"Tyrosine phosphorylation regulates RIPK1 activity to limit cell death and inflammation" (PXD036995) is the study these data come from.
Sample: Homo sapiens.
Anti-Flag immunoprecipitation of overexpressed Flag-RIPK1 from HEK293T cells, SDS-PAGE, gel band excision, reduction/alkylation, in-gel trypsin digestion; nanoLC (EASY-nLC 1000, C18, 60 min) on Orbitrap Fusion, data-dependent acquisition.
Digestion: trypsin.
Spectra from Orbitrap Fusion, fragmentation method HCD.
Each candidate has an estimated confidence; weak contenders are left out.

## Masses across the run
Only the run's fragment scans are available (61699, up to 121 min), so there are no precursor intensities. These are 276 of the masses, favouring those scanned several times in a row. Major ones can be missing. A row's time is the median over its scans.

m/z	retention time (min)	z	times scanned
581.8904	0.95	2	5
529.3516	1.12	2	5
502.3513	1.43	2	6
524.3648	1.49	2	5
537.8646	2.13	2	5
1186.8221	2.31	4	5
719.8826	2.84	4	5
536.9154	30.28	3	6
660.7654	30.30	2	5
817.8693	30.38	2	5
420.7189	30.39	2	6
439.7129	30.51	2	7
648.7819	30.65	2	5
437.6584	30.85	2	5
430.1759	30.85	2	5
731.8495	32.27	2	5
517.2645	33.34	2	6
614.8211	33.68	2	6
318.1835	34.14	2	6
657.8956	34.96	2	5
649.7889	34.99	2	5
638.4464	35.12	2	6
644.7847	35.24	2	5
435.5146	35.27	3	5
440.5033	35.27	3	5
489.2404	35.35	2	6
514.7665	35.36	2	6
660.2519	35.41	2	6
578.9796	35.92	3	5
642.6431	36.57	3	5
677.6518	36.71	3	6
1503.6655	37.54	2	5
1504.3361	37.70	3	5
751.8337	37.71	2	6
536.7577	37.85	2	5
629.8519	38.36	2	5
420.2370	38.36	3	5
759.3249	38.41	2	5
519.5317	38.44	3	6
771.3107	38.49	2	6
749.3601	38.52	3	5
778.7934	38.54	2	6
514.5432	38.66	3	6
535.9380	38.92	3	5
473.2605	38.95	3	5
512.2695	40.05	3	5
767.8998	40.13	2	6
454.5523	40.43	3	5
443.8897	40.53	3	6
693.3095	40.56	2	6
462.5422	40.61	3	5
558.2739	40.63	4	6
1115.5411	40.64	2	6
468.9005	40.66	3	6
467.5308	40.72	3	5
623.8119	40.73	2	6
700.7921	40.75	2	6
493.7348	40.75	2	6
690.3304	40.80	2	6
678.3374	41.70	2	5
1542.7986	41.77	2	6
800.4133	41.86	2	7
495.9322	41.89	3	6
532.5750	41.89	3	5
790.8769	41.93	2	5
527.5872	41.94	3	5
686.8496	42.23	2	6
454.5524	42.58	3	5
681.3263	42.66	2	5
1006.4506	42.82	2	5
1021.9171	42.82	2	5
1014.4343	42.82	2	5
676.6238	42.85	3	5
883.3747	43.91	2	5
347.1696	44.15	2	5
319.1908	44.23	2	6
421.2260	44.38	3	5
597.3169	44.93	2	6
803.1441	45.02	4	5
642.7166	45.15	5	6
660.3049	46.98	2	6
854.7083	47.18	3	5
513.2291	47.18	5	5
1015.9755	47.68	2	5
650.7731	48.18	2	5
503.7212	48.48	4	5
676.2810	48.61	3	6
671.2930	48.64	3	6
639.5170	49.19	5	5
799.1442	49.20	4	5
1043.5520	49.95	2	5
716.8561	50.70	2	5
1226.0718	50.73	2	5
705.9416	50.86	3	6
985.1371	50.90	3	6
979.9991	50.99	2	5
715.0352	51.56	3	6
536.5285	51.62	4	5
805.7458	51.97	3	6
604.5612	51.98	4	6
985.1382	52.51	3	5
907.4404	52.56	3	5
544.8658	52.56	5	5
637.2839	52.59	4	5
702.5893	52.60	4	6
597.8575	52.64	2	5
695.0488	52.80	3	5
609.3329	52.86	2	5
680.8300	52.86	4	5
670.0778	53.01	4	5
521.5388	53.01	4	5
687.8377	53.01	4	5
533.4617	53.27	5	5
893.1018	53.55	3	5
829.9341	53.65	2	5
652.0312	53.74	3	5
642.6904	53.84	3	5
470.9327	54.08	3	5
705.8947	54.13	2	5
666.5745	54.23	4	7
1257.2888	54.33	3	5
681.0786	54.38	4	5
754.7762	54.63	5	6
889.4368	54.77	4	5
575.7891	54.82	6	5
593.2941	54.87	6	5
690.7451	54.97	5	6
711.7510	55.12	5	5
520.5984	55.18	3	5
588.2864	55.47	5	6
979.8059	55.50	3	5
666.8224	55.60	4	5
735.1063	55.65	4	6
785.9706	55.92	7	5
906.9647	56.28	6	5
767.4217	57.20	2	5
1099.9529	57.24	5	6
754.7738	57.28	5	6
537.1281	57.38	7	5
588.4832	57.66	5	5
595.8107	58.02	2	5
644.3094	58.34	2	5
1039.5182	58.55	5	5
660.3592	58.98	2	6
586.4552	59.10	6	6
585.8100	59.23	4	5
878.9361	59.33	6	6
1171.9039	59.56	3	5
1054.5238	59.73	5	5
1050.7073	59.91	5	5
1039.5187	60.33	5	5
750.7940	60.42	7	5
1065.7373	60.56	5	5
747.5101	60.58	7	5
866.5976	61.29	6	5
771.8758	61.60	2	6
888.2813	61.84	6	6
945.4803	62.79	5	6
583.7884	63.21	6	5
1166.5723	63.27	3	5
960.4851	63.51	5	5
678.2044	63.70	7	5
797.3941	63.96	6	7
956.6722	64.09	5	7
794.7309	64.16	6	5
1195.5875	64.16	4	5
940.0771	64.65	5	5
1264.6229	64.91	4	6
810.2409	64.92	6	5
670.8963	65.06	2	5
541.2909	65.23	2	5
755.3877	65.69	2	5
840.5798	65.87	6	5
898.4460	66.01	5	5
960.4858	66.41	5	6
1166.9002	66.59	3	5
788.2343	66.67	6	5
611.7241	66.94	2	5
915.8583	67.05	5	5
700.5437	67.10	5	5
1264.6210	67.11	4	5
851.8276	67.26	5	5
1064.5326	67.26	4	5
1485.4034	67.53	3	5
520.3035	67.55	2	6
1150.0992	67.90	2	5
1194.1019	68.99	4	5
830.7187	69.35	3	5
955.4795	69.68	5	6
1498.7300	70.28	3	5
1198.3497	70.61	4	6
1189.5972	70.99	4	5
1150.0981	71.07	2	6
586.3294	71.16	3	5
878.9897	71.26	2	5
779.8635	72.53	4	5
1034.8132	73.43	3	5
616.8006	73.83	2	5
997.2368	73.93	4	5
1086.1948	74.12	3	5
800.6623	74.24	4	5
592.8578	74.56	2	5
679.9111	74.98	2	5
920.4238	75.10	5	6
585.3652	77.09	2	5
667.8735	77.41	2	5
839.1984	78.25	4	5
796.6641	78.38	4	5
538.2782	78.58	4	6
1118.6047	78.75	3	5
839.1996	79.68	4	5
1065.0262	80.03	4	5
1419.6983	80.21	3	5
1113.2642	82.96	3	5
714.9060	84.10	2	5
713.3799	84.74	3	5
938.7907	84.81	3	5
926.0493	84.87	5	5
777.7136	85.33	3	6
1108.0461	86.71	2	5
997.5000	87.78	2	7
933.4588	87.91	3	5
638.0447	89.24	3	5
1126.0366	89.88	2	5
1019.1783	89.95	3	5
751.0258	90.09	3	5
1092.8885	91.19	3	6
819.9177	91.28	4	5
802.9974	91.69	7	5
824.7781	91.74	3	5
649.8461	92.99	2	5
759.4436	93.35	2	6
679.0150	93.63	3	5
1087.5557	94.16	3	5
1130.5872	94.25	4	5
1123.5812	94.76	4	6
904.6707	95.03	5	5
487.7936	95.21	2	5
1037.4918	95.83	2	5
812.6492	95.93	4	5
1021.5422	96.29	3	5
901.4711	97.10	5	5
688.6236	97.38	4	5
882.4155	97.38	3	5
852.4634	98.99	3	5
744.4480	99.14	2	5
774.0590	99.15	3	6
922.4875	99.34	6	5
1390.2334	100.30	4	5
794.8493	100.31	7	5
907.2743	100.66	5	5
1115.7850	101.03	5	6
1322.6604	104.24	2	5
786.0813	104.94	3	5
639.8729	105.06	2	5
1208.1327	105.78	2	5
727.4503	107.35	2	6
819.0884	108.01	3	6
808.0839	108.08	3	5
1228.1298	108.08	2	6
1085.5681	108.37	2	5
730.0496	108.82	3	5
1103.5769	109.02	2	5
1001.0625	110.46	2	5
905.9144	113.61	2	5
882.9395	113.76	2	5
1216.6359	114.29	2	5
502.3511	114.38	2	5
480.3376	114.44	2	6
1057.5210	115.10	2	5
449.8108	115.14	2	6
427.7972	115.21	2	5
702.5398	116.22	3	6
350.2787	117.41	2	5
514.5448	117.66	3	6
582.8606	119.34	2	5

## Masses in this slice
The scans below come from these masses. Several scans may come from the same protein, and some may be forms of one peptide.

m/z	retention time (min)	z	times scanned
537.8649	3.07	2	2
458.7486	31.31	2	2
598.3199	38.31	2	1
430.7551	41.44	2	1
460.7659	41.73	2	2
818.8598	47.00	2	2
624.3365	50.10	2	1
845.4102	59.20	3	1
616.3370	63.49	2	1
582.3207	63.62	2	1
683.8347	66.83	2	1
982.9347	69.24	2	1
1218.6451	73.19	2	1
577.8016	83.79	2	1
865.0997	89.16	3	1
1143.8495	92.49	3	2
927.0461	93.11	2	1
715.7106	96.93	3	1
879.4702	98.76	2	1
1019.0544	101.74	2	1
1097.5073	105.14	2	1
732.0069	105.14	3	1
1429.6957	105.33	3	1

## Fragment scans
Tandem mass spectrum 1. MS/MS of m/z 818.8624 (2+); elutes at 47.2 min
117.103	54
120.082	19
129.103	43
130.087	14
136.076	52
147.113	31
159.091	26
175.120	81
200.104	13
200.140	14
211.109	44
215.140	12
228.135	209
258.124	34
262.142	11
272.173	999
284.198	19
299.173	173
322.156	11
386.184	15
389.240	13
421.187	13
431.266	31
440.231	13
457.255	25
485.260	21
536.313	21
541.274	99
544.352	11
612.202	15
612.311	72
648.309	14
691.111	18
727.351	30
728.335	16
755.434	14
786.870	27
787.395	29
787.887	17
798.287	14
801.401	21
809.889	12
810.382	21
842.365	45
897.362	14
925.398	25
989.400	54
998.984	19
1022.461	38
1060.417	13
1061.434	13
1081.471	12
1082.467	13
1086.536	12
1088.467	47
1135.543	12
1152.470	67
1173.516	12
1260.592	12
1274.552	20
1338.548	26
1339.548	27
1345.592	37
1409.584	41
Shortlist:
1) VQAWYM[Oxidation]DDAPGDPR	confident
Protein: Acireductone dioxygenase (ADI1, Q9BV57)
Ions assigned: y1 +R at 175.120; y2 +P at 272.173; y5 +PGD at 541.274; y6 +A at 612.311; y8 +DD at 842.365; y9 +M[Oxidation] at 989.400; y10 +Y at 1152.470; y11 +W at 1338.548; y12 +A at 1409.584; b2 +VQ at 228.135; b3 +A at 299.173; b5 +WY at 648.309; y9-CH4SO at 925.398; y10-CH4SO at 1088.467; y11-CH4SO at 1274.552; y12-CH4SO at 1345.592; b2-NH3 at 211.109; a2 at 200.140; internal QA at 200.104; internal AW at 258.124; internal QAW at 386.184; internal AWY at 421.187; Y immonium at 136.076; W immonium at 159.091; y11 isotope at 1339.548

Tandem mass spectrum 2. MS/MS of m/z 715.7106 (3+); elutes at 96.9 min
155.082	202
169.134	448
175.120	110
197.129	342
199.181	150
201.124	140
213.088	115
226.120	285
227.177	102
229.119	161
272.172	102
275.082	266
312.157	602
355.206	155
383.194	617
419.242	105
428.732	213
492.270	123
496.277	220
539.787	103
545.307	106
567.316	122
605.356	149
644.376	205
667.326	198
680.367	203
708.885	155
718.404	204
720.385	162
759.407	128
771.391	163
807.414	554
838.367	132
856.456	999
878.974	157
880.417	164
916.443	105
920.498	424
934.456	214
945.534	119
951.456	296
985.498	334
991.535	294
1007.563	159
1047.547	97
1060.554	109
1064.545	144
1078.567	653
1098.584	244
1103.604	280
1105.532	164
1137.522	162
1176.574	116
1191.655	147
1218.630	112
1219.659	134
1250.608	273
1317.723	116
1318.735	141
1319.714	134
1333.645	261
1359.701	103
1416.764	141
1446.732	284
Shortlist:
1) VEGAETLAYLIEPDVELQR	confident
Protein: Armadillo repeat-containing protein 8 (ARMC8, Q8IUR7)
Ions assigned: y1 +R at 175.120; y4 +ELQ at 545.307; y5 +V at 644.376; y6 +D at 759.407; y7 +P at 856.456; y7++ at 428.732; y8 +E at 985.498; y9 +I at 1098.584; b2 +VE at 229.119; b8 at 771.391; b9 +Y at 934.456; b10 +L at 1047.547; b9-H2O at 916.443; a2 at 201.124; internal PDV at 312.157

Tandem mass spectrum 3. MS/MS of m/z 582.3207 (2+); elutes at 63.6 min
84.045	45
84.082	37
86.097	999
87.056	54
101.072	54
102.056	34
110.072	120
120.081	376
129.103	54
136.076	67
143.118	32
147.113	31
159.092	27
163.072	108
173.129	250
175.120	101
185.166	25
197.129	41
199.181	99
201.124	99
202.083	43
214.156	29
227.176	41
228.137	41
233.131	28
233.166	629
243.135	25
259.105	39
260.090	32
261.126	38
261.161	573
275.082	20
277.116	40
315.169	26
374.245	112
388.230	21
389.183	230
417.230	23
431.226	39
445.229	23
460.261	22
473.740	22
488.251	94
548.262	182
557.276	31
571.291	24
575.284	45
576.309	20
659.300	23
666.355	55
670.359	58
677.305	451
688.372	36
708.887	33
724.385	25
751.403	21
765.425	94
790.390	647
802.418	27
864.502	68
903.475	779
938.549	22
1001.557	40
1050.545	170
Shortlist:
1) IFLLEC[Carbamidomethyl]NVR	confident
Protein: Ubiquitin carboxyl-terminal hydrolase 24 (USP24, Q9UPU5)
Ions assigned: y1 +R at 175.120; y3 +NV at 388.230; y4 +C[Carbamidomethyl] at 548.262; y5 +E at 677.305; y6 +L at 790.390; y7 +L at 903.475; y8 +F at 1050.545; b2 +IF at 261.161; b3 +L at 374.245; y5-H2O at 659.300; a2 at 233.166; internal LL-CO at 199.181; internal LL at 227.176; internal LE at 243.135; internal C[Carbamidomethyl]N at 275.082; E-H2O immonium at 84.045; L/I immonium at 86.097; N immonium at 87.056; E immonium at 102.056; F immonium at 120.081

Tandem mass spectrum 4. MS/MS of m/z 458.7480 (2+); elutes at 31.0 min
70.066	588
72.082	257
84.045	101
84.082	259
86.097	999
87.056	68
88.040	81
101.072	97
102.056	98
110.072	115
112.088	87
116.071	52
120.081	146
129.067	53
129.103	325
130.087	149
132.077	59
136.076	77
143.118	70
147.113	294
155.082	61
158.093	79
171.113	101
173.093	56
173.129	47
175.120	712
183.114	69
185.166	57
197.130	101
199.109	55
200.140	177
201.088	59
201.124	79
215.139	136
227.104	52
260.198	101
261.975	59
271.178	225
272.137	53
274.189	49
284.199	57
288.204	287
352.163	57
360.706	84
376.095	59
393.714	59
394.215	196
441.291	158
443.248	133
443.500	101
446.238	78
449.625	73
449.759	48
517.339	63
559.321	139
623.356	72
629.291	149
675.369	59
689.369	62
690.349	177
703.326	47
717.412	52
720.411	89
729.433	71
Shortlist:
1) RDIEDLR	leaning
Protein: Centrosomal protein of 85 kDa (CEP85, Q6P2H3), if the peptide is right
Ions assigned: y1 +R at 175.120; y2 +L at 288.204; b2 +RD at 272.137; b5 +IED at 629.291; y1-NH3 at 158.093; y2-NH3 at 271.178; E-H2O immonium at 84.045; L/I immonium at 86.097; D immonium at 88.040; E immonium at 102.056; R-NH3 immonium at 112.088

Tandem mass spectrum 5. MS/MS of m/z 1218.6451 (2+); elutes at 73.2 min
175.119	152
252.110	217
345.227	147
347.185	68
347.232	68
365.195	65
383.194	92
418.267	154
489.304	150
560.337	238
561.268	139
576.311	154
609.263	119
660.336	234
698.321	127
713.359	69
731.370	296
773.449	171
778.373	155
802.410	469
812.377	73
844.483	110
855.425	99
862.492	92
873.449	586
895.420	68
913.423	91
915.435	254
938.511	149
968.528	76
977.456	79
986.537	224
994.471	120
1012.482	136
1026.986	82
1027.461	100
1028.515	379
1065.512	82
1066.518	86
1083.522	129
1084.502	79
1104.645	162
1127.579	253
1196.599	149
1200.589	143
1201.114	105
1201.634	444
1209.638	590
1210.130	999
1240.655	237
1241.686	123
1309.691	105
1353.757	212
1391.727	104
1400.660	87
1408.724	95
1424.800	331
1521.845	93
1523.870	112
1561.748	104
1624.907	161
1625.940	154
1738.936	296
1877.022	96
Shortlist:
1) EFGNLHNTVALLVLHSDVSSQR	confident
Protein: Ubiquitin carboxyl-terminal hydrolase 24 (USP24, Q9UPU5)
Ions assigned: y1 +R at 175.119; y5 at 576.311; y7 +SD at 778.373; y8 +H at 915.435; y9 +L at 1028.515; y10 +V at 1127.579; y11 +L at 1240.655; y12 +L at 1353.757; y13 +A at 1424.800; y14 +V at 1523.870; y15 +T at 1624.907; y16 +N at 1738.936; y17++ +H at 938.511; b5 at 561.268; b6 +H at 698.321; b7 +N at 812.377; b8 +T at 913.423; b9 +V at 1012.482; b10 +A at 1083.522; b11 +L at 1196.599; b12 +L at 1309.691; b14 +VL at 1521.845; y18-NH3++ at 986.537; b8-H2O at 895.420; b9-H2O at 994.471; b10-H2O at 1065.512; b13-NH3 at 1391.727; precursor-H2O++ at 1209.638; precursor-NH3++ at 1210.130; internal HN at 252.110; internal NLH at 365.195; b10-H2O isotope at 1066.518

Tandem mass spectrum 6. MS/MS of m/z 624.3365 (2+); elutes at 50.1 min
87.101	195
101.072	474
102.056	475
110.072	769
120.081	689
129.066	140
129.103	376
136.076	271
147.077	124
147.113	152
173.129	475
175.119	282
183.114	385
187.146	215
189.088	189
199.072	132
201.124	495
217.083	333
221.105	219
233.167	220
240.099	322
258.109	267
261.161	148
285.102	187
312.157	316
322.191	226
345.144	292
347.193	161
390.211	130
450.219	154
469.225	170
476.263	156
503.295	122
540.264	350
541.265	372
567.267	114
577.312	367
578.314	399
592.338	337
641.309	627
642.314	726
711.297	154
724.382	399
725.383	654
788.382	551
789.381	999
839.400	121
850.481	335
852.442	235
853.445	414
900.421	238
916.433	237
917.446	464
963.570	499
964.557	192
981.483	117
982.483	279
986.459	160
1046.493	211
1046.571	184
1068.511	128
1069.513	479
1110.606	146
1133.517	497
Shortlist:
1) HM[Oxidation]ISFLLGASR	confident
Protein: Ubiquitin carboxyl-terminal hydrolase 24 (USP24, Q9UPU5)
Ions assigned: y1 +R at 175.119; y4 +GAS at 390.211; y5 +L at 503.295; y8 +SFL at 850.481; y9 +I at 963.570; y10 +M[Oxidation] at 1110.606; b2 +HM[Oxidation] at 285.102; b2-CH4SO at 221.105; precursor-CH4SO++ at 592.338; H immonium at 110.072; F immonium at 120.081

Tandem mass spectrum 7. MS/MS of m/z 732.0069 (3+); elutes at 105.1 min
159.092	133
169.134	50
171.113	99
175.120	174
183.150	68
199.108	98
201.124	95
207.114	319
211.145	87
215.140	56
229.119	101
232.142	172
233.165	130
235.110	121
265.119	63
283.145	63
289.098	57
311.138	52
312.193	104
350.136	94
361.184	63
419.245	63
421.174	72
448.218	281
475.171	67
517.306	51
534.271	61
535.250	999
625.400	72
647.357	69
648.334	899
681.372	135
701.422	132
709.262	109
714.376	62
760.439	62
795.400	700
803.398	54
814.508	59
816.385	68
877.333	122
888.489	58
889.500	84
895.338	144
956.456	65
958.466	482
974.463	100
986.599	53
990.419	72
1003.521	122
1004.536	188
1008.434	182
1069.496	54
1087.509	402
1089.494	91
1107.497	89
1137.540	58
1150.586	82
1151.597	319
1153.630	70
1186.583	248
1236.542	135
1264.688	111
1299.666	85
Shortlist:
1) SFDAC[Carbamidomethyl]QWLVEYFISSEGR	confident
Protein: Ubiquitin carboxyl-terminal hydrolase 24 (USP24, Q9UPU5)
Ions assigned: y1 +R at 175.120; y2 +G at 232.142; y3 +E at 361.184; y4 +S at 448.218; y5 +S at 535.250; y6 +I at 648.334; y7 +F at 795.400; y8 +Y at 958.466; y9 +E at 1087.509; y10 +V at 1186.583; y11 +L at 1299.666; b2 +SF at 235.110; b3 +D at 350.136; b4 +A at 421.174; b6 +C[Carbamidomethyl]Q at 709.262; b7 +W at 895.338; b8 +L at 1008.434; b9 +V at 1107.497; b10 +E at 1236.542; y9-H2O at 1069.496; b7-H2O at 877.333; b8-H2O at 990.419; b9-H2O at 1089.494; a2 at 207.114; internal IS at 201.124; internal VE at 229.119; internal YF-CO at 283.145; internal C[Carbamidomethyl]Q at 289.098; internal YF at 311.138; W immonium at 159.092
Likely also present: TPLFDQIIDMLR, 2+, precursor 731.40. Ions: b2 at 199.108; b3 at 312.193; y3 at 419.245; y4 at 534.271; y5 at 647.357; y6 at 760.439

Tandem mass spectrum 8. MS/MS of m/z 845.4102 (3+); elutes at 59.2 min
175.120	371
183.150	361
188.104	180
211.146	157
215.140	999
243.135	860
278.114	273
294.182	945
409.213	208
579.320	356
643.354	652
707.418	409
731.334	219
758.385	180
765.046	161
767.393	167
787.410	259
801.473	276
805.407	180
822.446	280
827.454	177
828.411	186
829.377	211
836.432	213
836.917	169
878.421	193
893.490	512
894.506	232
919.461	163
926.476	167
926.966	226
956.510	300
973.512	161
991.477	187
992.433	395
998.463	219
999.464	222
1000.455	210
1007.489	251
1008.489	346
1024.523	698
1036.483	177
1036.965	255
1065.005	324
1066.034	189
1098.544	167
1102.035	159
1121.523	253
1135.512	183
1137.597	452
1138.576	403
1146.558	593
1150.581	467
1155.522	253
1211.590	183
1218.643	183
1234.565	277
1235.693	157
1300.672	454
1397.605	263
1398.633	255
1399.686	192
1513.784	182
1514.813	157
Shortlist: no reliable match

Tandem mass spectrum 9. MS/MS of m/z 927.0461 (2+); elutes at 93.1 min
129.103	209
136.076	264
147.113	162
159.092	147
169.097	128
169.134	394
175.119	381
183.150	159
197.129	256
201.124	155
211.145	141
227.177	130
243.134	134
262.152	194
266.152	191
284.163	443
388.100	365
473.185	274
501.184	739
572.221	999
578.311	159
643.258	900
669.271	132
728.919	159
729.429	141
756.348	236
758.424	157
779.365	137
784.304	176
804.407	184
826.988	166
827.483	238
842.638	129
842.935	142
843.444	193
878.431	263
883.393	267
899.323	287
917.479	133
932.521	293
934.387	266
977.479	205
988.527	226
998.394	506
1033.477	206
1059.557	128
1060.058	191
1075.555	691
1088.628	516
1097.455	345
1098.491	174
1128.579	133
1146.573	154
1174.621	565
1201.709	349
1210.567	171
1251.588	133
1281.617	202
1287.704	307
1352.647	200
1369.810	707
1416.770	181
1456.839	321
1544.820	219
Shortlist:
1) LSPVSPALGVLQLHFFK	confident
Protein: tRNA wybutosine-synthesizing protein 4 (LCMT2, O60294)
Ions assigned: y1 +K at 147.113; y4 +HFF at 578.311; y7 +LQL at 932.521; y9 +GV at 1088.628; y10 +L at 1201.709; y12 +PA at 1369.810; y13 +S at 1456.839; y13++ at 728.919; y15++ +PV at 826.988; b2 +LS at 201.124; y1-H2O at 129.103; y15++ isotope at 827.483

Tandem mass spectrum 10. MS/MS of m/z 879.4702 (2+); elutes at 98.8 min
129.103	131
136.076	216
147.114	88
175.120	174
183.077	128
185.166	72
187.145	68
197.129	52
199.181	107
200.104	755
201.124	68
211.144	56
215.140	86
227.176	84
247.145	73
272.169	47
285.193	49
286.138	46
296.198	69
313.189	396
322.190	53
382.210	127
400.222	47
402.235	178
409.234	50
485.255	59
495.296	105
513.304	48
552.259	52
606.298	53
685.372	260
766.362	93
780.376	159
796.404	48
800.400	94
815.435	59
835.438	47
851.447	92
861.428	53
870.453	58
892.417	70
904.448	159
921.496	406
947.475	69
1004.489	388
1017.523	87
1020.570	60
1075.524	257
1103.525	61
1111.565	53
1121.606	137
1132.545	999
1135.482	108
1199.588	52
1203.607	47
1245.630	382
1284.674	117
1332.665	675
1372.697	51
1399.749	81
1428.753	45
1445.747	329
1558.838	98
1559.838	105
Shortlist:
1) AQILSLGAGFDSLYFR	confident
Protein: tRNA wybutosine-synthesizing protein 4 (LCMT2, O60294)
Ions assigned: y1 +R at 175.120; y2 +F at 322.190; y3 +Y at 485.255; y5 +SL at 685.372; y6 +D at 800.400; y7 +F at 947.475; y8 +G at 1004.489; y9 +A at 1075.524; y10 +G at 1132.545; y11 +L at 1245.630; y12 +S at 1332.665; y13 +L at 1445.747; y14 +I at 1558.838; b2 +AQ at 200.104; b3 +I at 313.189; b5 +LS at 513.304; y15-NH3++ at 835.438; b2-NH3 at 183.077; b5-H2O at 495.296; a3 at 285.193; precursor-H2O++ at 870.453; internal IL-CO at 199.181; internal LS at 201.124; internal IL at 227.176; Y immonium at 136.076; y14 isotope at 1559.838

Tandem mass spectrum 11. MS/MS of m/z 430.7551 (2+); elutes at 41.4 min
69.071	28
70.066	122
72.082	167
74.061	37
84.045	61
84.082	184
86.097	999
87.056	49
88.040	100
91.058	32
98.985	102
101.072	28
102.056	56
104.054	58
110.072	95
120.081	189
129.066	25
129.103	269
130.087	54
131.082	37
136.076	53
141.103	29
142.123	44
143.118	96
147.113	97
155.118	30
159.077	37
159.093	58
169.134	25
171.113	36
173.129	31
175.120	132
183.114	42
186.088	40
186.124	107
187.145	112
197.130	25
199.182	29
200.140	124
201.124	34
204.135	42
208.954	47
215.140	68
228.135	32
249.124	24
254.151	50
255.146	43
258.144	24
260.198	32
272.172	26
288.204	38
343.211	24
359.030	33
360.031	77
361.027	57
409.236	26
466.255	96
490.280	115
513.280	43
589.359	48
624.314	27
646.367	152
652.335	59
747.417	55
Shortlist:
1) LTGVFAPR	fairly confident
Protein: Small ribosomal subunit protein eS4, X isoform (RPS4X, P62701) (or a close relative)
Ions assigned: y1 +R at 175.120; y2 +P at 272.172; y3 +A at 343.211; y4 +F at 490.280; y6 +GV at 646.367; y7 +T at 747.417; b2 +LT at 215.140; y2-NH3 at 255.146; b2-H2O at 197.130; b3-H2O at 254.151; a2 at 187.145; internal TG-CO at 131.082; internal TG at 159.077; internal TGV at 258.144; P immonium at 70.066; V immonium at 72.082; T immonium at 74.061; L/I immonium at 86.097; F immonium at 120.081

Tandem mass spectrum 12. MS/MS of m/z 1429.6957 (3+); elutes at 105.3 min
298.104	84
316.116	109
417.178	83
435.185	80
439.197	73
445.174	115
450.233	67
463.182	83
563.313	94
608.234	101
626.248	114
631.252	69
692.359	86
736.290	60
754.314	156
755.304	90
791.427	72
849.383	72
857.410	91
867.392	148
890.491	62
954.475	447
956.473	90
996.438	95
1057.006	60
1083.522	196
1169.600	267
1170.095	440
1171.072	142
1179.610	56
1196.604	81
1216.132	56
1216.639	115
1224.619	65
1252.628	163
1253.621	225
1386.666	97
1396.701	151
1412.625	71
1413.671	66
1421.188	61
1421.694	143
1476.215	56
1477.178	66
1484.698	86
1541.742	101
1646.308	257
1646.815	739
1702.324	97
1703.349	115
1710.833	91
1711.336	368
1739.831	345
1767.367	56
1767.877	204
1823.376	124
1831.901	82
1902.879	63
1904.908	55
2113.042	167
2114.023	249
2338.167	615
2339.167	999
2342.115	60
Shortlist:
1) EADFYQIEPLIQC[Carbamidomethyl]LNDPKPLYPMDTFEEVVELSSTR	fairly confident
Protein: BTB/POZ domain-containing protein KCTD6 (KCTD6, Q8NC69)
Ions assigned: y4 at 450.233; y5 +L at 563.313; y6 +E at 692.359; y7 +V at 791.427; y8 +V at 890.491; y12 at 1396.701; y15 +PMD at 1739.831; y16 +Y at 1902.879; y18 +PL at 2113.042; y18++ at 1057.006; y20 +PK at 2338.167; y20++ at 1169.600; y25++ at 1484.698; y28++ +PLI at 1646.308; y29++ +E at 1710.833; y30++ +I at 1767.367; b3 +EAD at 316.116; b4 +F at 463.182; b5 +Y at 626.248; b6 +Q at 754.314; b7 +I at 867.392; b8 +E at 996.438; y25-NH3++ at 1476.215; y29-NH3++ at 1702.324; b3-H2O at 298.104; b4-H2O at 445.174; b5-H2O at 608.234; b6-H2O at 736.290; b7-H2O at 849.383; a4 at 435.185; internal FYQ at 439.197; y20++ isotope at 1170.095; y28++ isotope at 1646.815; y30++ isotope at 1767.877; y20 isotope at 2339.167

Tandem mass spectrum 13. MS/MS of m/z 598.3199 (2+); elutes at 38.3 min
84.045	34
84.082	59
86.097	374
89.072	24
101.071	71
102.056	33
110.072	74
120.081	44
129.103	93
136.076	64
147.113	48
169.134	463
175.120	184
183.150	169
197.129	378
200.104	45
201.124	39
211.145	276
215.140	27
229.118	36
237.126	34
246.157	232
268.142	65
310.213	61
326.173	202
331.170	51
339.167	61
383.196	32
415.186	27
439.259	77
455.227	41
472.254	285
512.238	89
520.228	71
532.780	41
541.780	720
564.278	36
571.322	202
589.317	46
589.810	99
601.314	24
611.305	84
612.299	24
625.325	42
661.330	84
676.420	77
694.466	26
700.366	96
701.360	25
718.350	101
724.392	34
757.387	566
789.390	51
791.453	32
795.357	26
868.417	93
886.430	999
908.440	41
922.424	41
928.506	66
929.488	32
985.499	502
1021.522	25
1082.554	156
Shortlist:
1) IPVEGEVPEAR	confident
Protein: tRNA wybutosine-synthesizing protein 4 (LCMT2, O60294)
Ions assigned: y1 +R at 175.120; y2 +A at 246.157; y4 +PE at 472.254; y5 +V at 571.322; y6 +E at 700.366; y7 +G at 757.387; y8 +E at 886.430; y9 +V at 985.499; y10 +P at 1082.554; y10++ at 541.780; b2 +IP at 211.145; b3 +V at 310.213; b4 +E at 439.259; b6 +GE at 625.325; b7 +V at 724.392; b10 +PEA at 1021.522; y4-NH3 at 455.227; y8-H2O at 868.417; y10-H2O++ at 532.780; a2 at 183.150; precursor-H2O++ at 589.317; precursor-NH3++ at 589.810; internal PV-CO at 169.134; internal PV at 197.129; internal VE-CO at 201.124; internal VE at 229.118; internal PVE at 326.173; internal PVEG at 383.196; internal VEGE at 415.186; internal PVEGE at 512.238; internal PVEGEV at 611.305; E-H2O immonium at 84.045; L/I immonium at 86.097; E immonium at 102.056

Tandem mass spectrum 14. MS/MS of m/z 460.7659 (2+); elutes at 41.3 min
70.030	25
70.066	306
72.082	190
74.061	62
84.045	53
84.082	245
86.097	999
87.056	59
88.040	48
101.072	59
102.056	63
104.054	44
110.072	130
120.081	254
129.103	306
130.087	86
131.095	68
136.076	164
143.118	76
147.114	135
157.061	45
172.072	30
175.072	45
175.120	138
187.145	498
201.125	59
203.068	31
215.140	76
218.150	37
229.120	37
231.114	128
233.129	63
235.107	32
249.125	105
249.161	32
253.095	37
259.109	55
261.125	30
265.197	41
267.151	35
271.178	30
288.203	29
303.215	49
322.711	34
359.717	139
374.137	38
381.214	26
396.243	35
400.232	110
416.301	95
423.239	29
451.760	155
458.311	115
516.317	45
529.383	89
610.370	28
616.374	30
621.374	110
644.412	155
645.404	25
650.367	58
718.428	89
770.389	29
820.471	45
Shortlist:
1) EFDLLRK	confident
Protein: BTB/POZ domain-containing protein KCTD6 (KCTD6, Q8NC69)
Ions assigned: y1 +K at 147.114; y2 +R at 303.215; y3 +L at 416.301; y4 +L at 529.383; y4++ at 265.197; y5 +D at 644.412; y5++ at 322.711; y6++ +F at 396.243; y1-H2O at 129.103; y1-NH3 at 130.087; b2-H2O at 259.109; b3-H2O at 374.137; a1 at 102.056; a2 at 249.125; precursor-H2O++ at 451.760; E-H2O immonium at 84.045; K-NH3 immonium at 84.082; L/I immonium at 86.097; D immonium at 88.040; F immonium at 120.081

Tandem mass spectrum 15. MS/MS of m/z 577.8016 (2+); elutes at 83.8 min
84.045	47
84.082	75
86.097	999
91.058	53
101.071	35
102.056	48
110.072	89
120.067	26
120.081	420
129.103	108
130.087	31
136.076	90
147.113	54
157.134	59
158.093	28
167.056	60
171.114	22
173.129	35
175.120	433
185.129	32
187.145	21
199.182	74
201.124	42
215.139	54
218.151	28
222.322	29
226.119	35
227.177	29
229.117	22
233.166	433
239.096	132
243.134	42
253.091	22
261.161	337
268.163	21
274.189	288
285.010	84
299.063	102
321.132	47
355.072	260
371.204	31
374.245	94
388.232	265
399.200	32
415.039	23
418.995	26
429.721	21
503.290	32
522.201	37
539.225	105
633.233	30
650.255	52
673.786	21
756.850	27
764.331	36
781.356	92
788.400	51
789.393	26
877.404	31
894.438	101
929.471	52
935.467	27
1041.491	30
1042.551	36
Relative to scan 3, this peptide measures about 9.04 Da lighter. Recurring here: scan 3's b2, b3, y1 and y3. Shifted by that mass: scan 3's y4 to 539.225, y6 to 781.356, y7 to 894.438.
Shortlist:
1) IFLLEC[Trioxidation]NVR	fairly confident
Protein: Ubiquitin carboxyl-terminal hydrolase 24 (USP24, Q9UPU5)
Ions assigned: y1 +R at 175.120; y2 +V at 274.189; y3 +N at 388.232; y4 +C[Trioxidation] at 539.225; y6 +LE at 781.356; y7 +L at 894.438; b2 +IF at 261.161; b3 +L at 374.245; y1-NH3 at 158.093; y3-NH3 at 371.204; y4-NH3 at 522.201; y5-H2O at 650.255; y6-NH3 at 764.331; y7-NH3 at 877.404; a2 at 233.166; internal LL-CO at 199.182; internal LE-CO at 215.139; internal LL at 227.177; internal LE at 243.134; internal FLLE at 503.290; E-H2O immonium at 84.045; L/I immonium at 86.097; E immonium at 102.056; F immonium at 120.081

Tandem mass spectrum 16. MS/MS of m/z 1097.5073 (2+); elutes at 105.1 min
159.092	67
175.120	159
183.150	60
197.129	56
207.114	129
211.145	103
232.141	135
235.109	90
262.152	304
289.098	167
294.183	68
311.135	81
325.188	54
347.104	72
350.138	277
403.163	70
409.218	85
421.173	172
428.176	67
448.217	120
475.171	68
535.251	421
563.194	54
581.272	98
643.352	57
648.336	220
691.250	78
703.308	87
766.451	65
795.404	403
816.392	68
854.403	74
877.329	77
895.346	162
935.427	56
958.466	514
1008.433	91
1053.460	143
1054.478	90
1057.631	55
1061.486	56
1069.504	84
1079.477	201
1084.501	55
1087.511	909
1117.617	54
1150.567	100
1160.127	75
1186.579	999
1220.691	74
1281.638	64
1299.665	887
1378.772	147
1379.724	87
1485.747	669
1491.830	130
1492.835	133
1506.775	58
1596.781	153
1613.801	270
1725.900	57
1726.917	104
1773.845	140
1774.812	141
The same neutral mass as scan 7, in a different charge state and at about the same time. Recurring here: scan 7's y4, y5, y6, y7, y8, y9, y10 and y11.
Shortlist:
1) SFDAC[Carbamidomethyl]QWLVEYFISSEGR	confident
Protein: Ubiquitin carboxyl-terminal hydrolase 24 (USP24, Q9UPU5)
Ions assigned: y1 +R at 175.120; y2 +G at 232.141; y4 +SE at 448.217; y5 +S at 535.251; y6 +I at 648.336; y7 +F at 795.404; y8 +Y at 958.466; y9 +E at 1087.511; y10 +V at 1186.579; y11 +L at 1299.665; y12 +W at 1485.747; y13 +Q at 1613.801; y14 +C[Carbamidomethyl] at 1773.845; b2 +SF at 235.109; b3 +D at 350.138; b4 +A at 421.173; b7 +C[Carbamidomethyl]QW at 895.346; b8 +L at 1008.433; y9-H2O at 1069.504; y13-NH3 at 1596.781; b4-H2O at 403.163; b5-H2O at 563.194; b6-H2O at 691.250; b7-H2O at 877.329; a2 at 207.114; internal C[Carbamidomethyl]Q at 289.098; internal DAC[Carbamidomethyl] at 347.104; W immonium at 159.092

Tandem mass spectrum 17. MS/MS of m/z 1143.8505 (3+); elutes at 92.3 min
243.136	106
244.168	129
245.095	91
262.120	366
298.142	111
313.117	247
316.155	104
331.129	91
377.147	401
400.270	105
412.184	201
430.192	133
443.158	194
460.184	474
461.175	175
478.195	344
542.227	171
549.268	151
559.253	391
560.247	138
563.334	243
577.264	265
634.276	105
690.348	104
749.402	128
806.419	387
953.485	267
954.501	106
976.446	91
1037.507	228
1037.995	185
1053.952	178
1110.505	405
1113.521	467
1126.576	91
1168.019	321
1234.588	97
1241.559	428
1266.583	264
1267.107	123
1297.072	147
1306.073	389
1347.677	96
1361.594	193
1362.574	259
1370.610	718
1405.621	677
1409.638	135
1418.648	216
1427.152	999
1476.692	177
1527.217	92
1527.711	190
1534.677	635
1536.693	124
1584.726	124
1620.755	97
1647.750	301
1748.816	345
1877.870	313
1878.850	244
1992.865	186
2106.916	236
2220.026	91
Shortlist:
1) FNDTVIEEFDLNDETLEYEC[Carbamidomethyl]FGGEYRPK	confident
Protein: Ubiquitin carboxyl-terminal hydrolase 24 (USP24, Q9UPU5)
Ions assigned: y2 +PK at 244.168; y3 +R at 400.270; y4 +Y at 563.334; y6 +GE at 749.402; y7 +G at 806.419; y8 +F at 953.485; y9 +C[Carbamidomethyl] at 1113.521; y11 +YE at 1405.621; y12 +E at 1534.677; y13 +L at 1647.750; y14 +T at 1748.816; y15 +E at 1877.870; y16 +D at 1992.865; y17 +N at 2106.916; y17++ at 1053.952; y18 +L at 2220.026; y18++ at 1110.505; y19++ +D at 1168.019; y20++ +F at 1241.559; y21++ +E at 1306.073; y22++ +E at 1370.610; y23++ +I at 1427.152; y24++ +V at 1476.692; y25++ +T at 1527.217; y26++ +D at 1584.726; b2 +FN at 262.120; b3 +D at 377.147; b4 +T at 478.195; b5 +V at 577.264; b6 +I at 690.348; y21-H2O++ at 1297.072; y22-H2O++ at 1361.594; y23-NH3++ at 1418.648; b2-NH3 at 245.095; b4-H2O at 460.184; b4-NH3 at 461.175; b5-H2O at 559.253; b5-NH3 at 560.247; b16-NH3 at 1878.850; a5 at 549.268; internal IE at 243.136; internal DTV-H2O at 298.142; internal NDT-H2O at 313.117; internal DTV at 316.155; internal NDT at 331.129; internal NDTV at 430.192; y25++ isotope at 1527.711

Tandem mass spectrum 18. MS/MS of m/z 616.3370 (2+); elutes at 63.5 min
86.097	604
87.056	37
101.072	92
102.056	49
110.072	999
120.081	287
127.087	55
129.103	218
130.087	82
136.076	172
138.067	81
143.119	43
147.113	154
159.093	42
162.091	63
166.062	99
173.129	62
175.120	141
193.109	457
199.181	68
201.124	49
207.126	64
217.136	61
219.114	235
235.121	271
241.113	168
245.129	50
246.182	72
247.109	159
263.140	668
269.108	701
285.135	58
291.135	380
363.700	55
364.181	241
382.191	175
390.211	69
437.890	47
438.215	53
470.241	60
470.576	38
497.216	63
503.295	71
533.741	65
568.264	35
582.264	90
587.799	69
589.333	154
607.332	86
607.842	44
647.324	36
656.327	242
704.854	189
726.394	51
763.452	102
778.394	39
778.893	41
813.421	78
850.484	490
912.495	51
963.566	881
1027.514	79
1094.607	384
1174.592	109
Against scan 6, the neutral mass is about 16.00 Da lighter. Shared peaks include scan 6's y1, y4, y5, y8 and y9. Moved by the same mass: that scan's b2 to 269.108, y10 to 1094.607.
Shortlist:
1) HMISFLLGASR	confident
Protein: Ubiquitin carboxyl-terminal hydrolase 24 (USP24, Q9UPU5)
Ions assigned: y1 +R at 175.120; y4 +GAS at 390.211; y5 +L at 503.295; y7 +FL at 763.452; y8 +S at 850.484; y9 +I at 963.566; y10 +M at 1094.607; b2 +HM at 269.108; b3 +I at 382.191; b3-H2O at 364.181; a2 at 241.113; precursor-H2O++ at 607.332; internal IS-CO at 173.129; internal IS at 201.124; L/I immonium at 86.097; H immonium at 110.072; F immonium at 120.081

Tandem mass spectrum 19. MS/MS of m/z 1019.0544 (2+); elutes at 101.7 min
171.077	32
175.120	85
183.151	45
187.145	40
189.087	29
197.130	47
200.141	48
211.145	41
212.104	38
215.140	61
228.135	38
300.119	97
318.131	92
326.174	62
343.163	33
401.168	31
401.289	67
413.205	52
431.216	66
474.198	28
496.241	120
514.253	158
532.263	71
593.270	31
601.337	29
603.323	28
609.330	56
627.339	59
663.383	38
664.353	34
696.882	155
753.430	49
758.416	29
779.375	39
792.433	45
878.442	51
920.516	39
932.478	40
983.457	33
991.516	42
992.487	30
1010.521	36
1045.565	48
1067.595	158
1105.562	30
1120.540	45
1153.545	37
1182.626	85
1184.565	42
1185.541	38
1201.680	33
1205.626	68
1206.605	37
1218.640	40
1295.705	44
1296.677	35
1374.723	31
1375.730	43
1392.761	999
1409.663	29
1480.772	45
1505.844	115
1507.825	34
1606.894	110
Shortlist:
1) TSELTLPLDFKEFDLLR	confident
Protein: BTB/POZ domain-containing protein KCTD6 (KCTD6, Q8NC69)
Ions assigned: y1 +R at 175.120; y3 +LL at 401.289; y5 +FD at 663.383; y6 +E at 792.433; y8 +FK at 1067.595; y9 +D at 1182.626; y10 +L at 1295.705; y11 +P at 1392.761; y11++ at 696.882; y12 +L at 1505.844; y12++ at 753.430; y13 +T at 1606.894; b2 +TS at 189.087; b3 +E at 318.131; b4 +L at 431.216; b5 +T at 532.263; b12 at 1374.723; y11-NH3 at 1375.730; b2-H2O at 171.077; b3-H2O at 300.119; b4-H2O at 413.205; b5-H2O at 514.253; b6-H2O at 627.339; internal LP-CO at 183.151; internal LT-CO at 187.145; internal LT-H2O at 197.130; internal LP at 211.145; internal LT at 215.140; internal PLD at 326.174; internal PLDFK at 601.337

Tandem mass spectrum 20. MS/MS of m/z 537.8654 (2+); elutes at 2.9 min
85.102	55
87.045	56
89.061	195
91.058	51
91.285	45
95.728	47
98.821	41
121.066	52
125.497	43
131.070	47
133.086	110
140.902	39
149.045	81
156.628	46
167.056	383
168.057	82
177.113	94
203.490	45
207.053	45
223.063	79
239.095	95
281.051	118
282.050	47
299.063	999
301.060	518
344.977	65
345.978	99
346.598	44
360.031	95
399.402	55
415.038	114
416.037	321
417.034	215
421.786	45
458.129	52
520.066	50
Shortlist: not identified

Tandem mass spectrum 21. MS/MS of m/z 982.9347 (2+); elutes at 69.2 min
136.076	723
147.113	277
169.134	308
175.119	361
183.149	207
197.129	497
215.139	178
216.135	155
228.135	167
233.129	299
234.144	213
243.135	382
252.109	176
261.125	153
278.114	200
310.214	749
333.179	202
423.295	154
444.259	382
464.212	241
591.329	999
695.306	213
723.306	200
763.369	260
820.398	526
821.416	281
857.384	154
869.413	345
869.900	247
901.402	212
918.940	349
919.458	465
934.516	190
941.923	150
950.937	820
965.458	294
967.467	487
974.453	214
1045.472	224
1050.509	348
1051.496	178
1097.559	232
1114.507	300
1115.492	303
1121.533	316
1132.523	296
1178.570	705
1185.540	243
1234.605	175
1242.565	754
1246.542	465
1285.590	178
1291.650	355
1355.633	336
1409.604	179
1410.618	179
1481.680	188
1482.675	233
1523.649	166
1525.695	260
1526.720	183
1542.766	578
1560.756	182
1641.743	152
Shortlist:
1) YPDSM[Oxidation]LGAM[Oxidation]FGGDFPTAR	confident
Protein: BTB/POZ domain-containing protein KCTD6 (KCTD6, Q8NC69)
Ions assigned: y1 +R at 175.119; y4 +PTA at 444.259; y5 +F at 591.329; y7 +GD at 763.369; y8 +G at 820.398; y9 +F at 967.467; y10 +M[Oxidation] at 1114.507; y11 +A at 1185.540; y12 +G at 1242.565; y17++ at 901.402; b2 +YP at 261.125; b6 at 723.306; y10-CH4SO at 1050.509; y12-CH4SO at 1178.570; y13-CH4SO at 1291.650; a2 at 233.129; a6 at 695.306; precursor-CH4SO++ at 950.937; Y immonium at 136.076

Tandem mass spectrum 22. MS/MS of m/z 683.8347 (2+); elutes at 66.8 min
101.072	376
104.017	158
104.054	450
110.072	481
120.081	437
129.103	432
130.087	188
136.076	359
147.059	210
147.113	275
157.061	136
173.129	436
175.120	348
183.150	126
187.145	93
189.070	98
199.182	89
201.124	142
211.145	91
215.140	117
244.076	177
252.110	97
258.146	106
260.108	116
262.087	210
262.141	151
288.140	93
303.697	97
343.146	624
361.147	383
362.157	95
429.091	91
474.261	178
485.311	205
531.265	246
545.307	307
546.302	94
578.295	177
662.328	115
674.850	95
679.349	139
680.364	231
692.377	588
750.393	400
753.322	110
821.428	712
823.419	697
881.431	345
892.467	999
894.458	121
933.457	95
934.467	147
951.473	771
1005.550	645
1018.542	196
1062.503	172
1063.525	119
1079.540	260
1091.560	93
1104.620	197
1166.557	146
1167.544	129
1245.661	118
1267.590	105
Shortlist:
1) VGMQQMFALGER	confident
Protein: Lysophosphatidic acid phosphatase type 6 (ACP6, Q9NPH0)
Ions assigned: y1 +R at 175.120; y4 +LGE at 474.261; y5 +A at 545.307; y6 +F at 692.377; y7 +M at 823.419; y8 +Q at 951.473; y9 +Q at 1079.540; y11 +GM at 1267.590; b3 +VGM at 288.140; b10 at 1063.525; y8-H2O at 933.457; y8-NH3 at 934.467; y9-NH3 at 1062.503; y9-H2O++ at 531.265; a2 at 129.103; Q immonium at 101.072; M immonium at 104.054; F immonium at 120.081

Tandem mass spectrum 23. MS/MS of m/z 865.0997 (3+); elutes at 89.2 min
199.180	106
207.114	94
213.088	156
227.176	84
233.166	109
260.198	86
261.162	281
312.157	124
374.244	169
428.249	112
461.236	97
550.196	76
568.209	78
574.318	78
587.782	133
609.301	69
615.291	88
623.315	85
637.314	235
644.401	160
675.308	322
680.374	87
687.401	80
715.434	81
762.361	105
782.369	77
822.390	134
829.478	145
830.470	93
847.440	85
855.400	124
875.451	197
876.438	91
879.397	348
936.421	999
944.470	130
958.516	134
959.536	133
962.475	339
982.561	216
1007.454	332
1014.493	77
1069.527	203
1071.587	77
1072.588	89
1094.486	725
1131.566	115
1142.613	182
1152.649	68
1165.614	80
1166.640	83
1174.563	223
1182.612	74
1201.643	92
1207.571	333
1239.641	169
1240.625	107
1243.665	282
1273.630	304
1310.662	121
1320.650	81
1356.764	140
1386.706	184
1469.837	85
Shortlist:
1) YGHASVFLSPDVILSAGGFGEQEGR	confident
Protein: tRNA wybutosine-synthesizing protein 4 (LCMT2, O60294)
Ions assigned: y6 at 675.308; y7 +F at 822.390; y8 +G at 879.397; y9 +G at 936.421; y10 +A at 1007.454; y11 +S at 1094.486; y12 +L at 1207.571; y13 +I at 1320.650; b6 at 615.291; b7 +F at 762.361; b8 +L at 875.451; b9 +S at 962.475; b11 +PD at 1174.563; b11++ at 587.782; b12 +V at 1273.630; b12++ at 637.314; b13 +I at 1386.706; b9-H2O at 944.470; internal IL-CO at 199.180; internal PD at 213.088; internal IL at 227.176; internal PDV at 312.157
Likely also present: IFLLTNNNLLLADQK, 2+, precursor 865.50. Ions: b2 at 261.162; b3 at 374.244; y4 at 461.236; y5 at 574.318; y6 at 687.401; y10 at 1142.613; y11 at 1243.665; y13 at 1469.837

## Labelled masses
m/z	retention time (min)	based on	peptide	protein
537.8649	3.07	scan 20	not assigned	-
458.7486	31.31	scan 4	RDIEDLR (uncertain)	CEP85, if the peptide is right
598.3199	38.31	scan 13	IPVEGEVPEAR	LCMT2
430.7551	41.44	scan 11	LTGVFAPR	RPS4X (or a close relative)
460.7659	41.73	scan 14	EFDLLRK	KCTD6
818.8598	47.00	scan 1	VQAWYM[Oxidation]DDAPGDPR	ADI1
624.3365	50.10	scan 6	HM[Oxidation]ISFLLGASR	USP24
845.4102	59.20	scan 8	not assigned	-
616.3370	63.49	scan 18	HMISFLLGASR	USP24
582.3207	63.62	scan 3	IFLLEC[Carbamidomethyl]NVR	USP24
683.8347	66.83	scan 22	VGMQQMFALGER	ACP6
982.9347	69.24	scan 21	YPDSM[Oxidation]LGAM[Oxidation]FGGDFPTAR	KCTD6
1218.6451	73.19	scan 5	EFGNLHNTVALLVLHSDVSSQR	USP24
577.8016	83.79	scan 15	IFLLEC[Trioxidation]NVR	USP24
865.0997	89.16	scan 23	YGHASVFLSPDVILSAGGFGEQEGR	LCMT2
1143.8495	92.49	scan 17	FNDTVIEEFDLNDETLEYEC[Carbamidomethyl]FGGEYRPK	USP24
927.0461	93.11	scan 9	LSPVSPALGVLQLHFFK	LCMT2
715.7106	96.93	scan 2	VEGAETLAYLIEPDVELQR	ARMC8
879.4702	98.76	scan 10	AQILSLGAGFDSLYFR	LCMT2
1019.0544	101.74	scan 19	TSELTLPLDFKEFDLLR	KCTD6
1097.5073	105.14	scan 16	SFDAC[Carbamidomethyl]QWLVEYFISSEGR	USP24
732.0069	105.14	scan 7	SFDAC[Carbamidomethyl]QWLVEYFISSEGR	USP24
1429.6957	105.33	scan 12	EADFYQIEPLIQC[Carbamidomethyl]LNDPKPLYPMDTFEEVVELSSTR	KCTD6

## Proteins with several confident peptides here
- Scans 3, 5, 6, 7, 15, 16, 17 and 18: 5 peptides of Ubiquitin carboxyl-terminal hydrolase 24 (USP24, Q9UPU5). These scans cover residues 1989-2016, 2202-2219, 2224-2232, 2311-2321 and 2336-2357 of its 2620 residues.
- Scans 9, 10, 13 and 23: 4 peptides of tRNA wybutosine-synthesizing protein 4 (LCMT2, O60294). These scans cover residues 83-98, 358-382, 437-453 and 524-534 of its 686 residues.
- Scans 12, 14, 19 and 21: 4 peptides of BTB/POZ domain-containing protein KCTD6 (KCTD6, Q8NC69). These scans cover residues 33-50 and 74-127 of its 237 residues.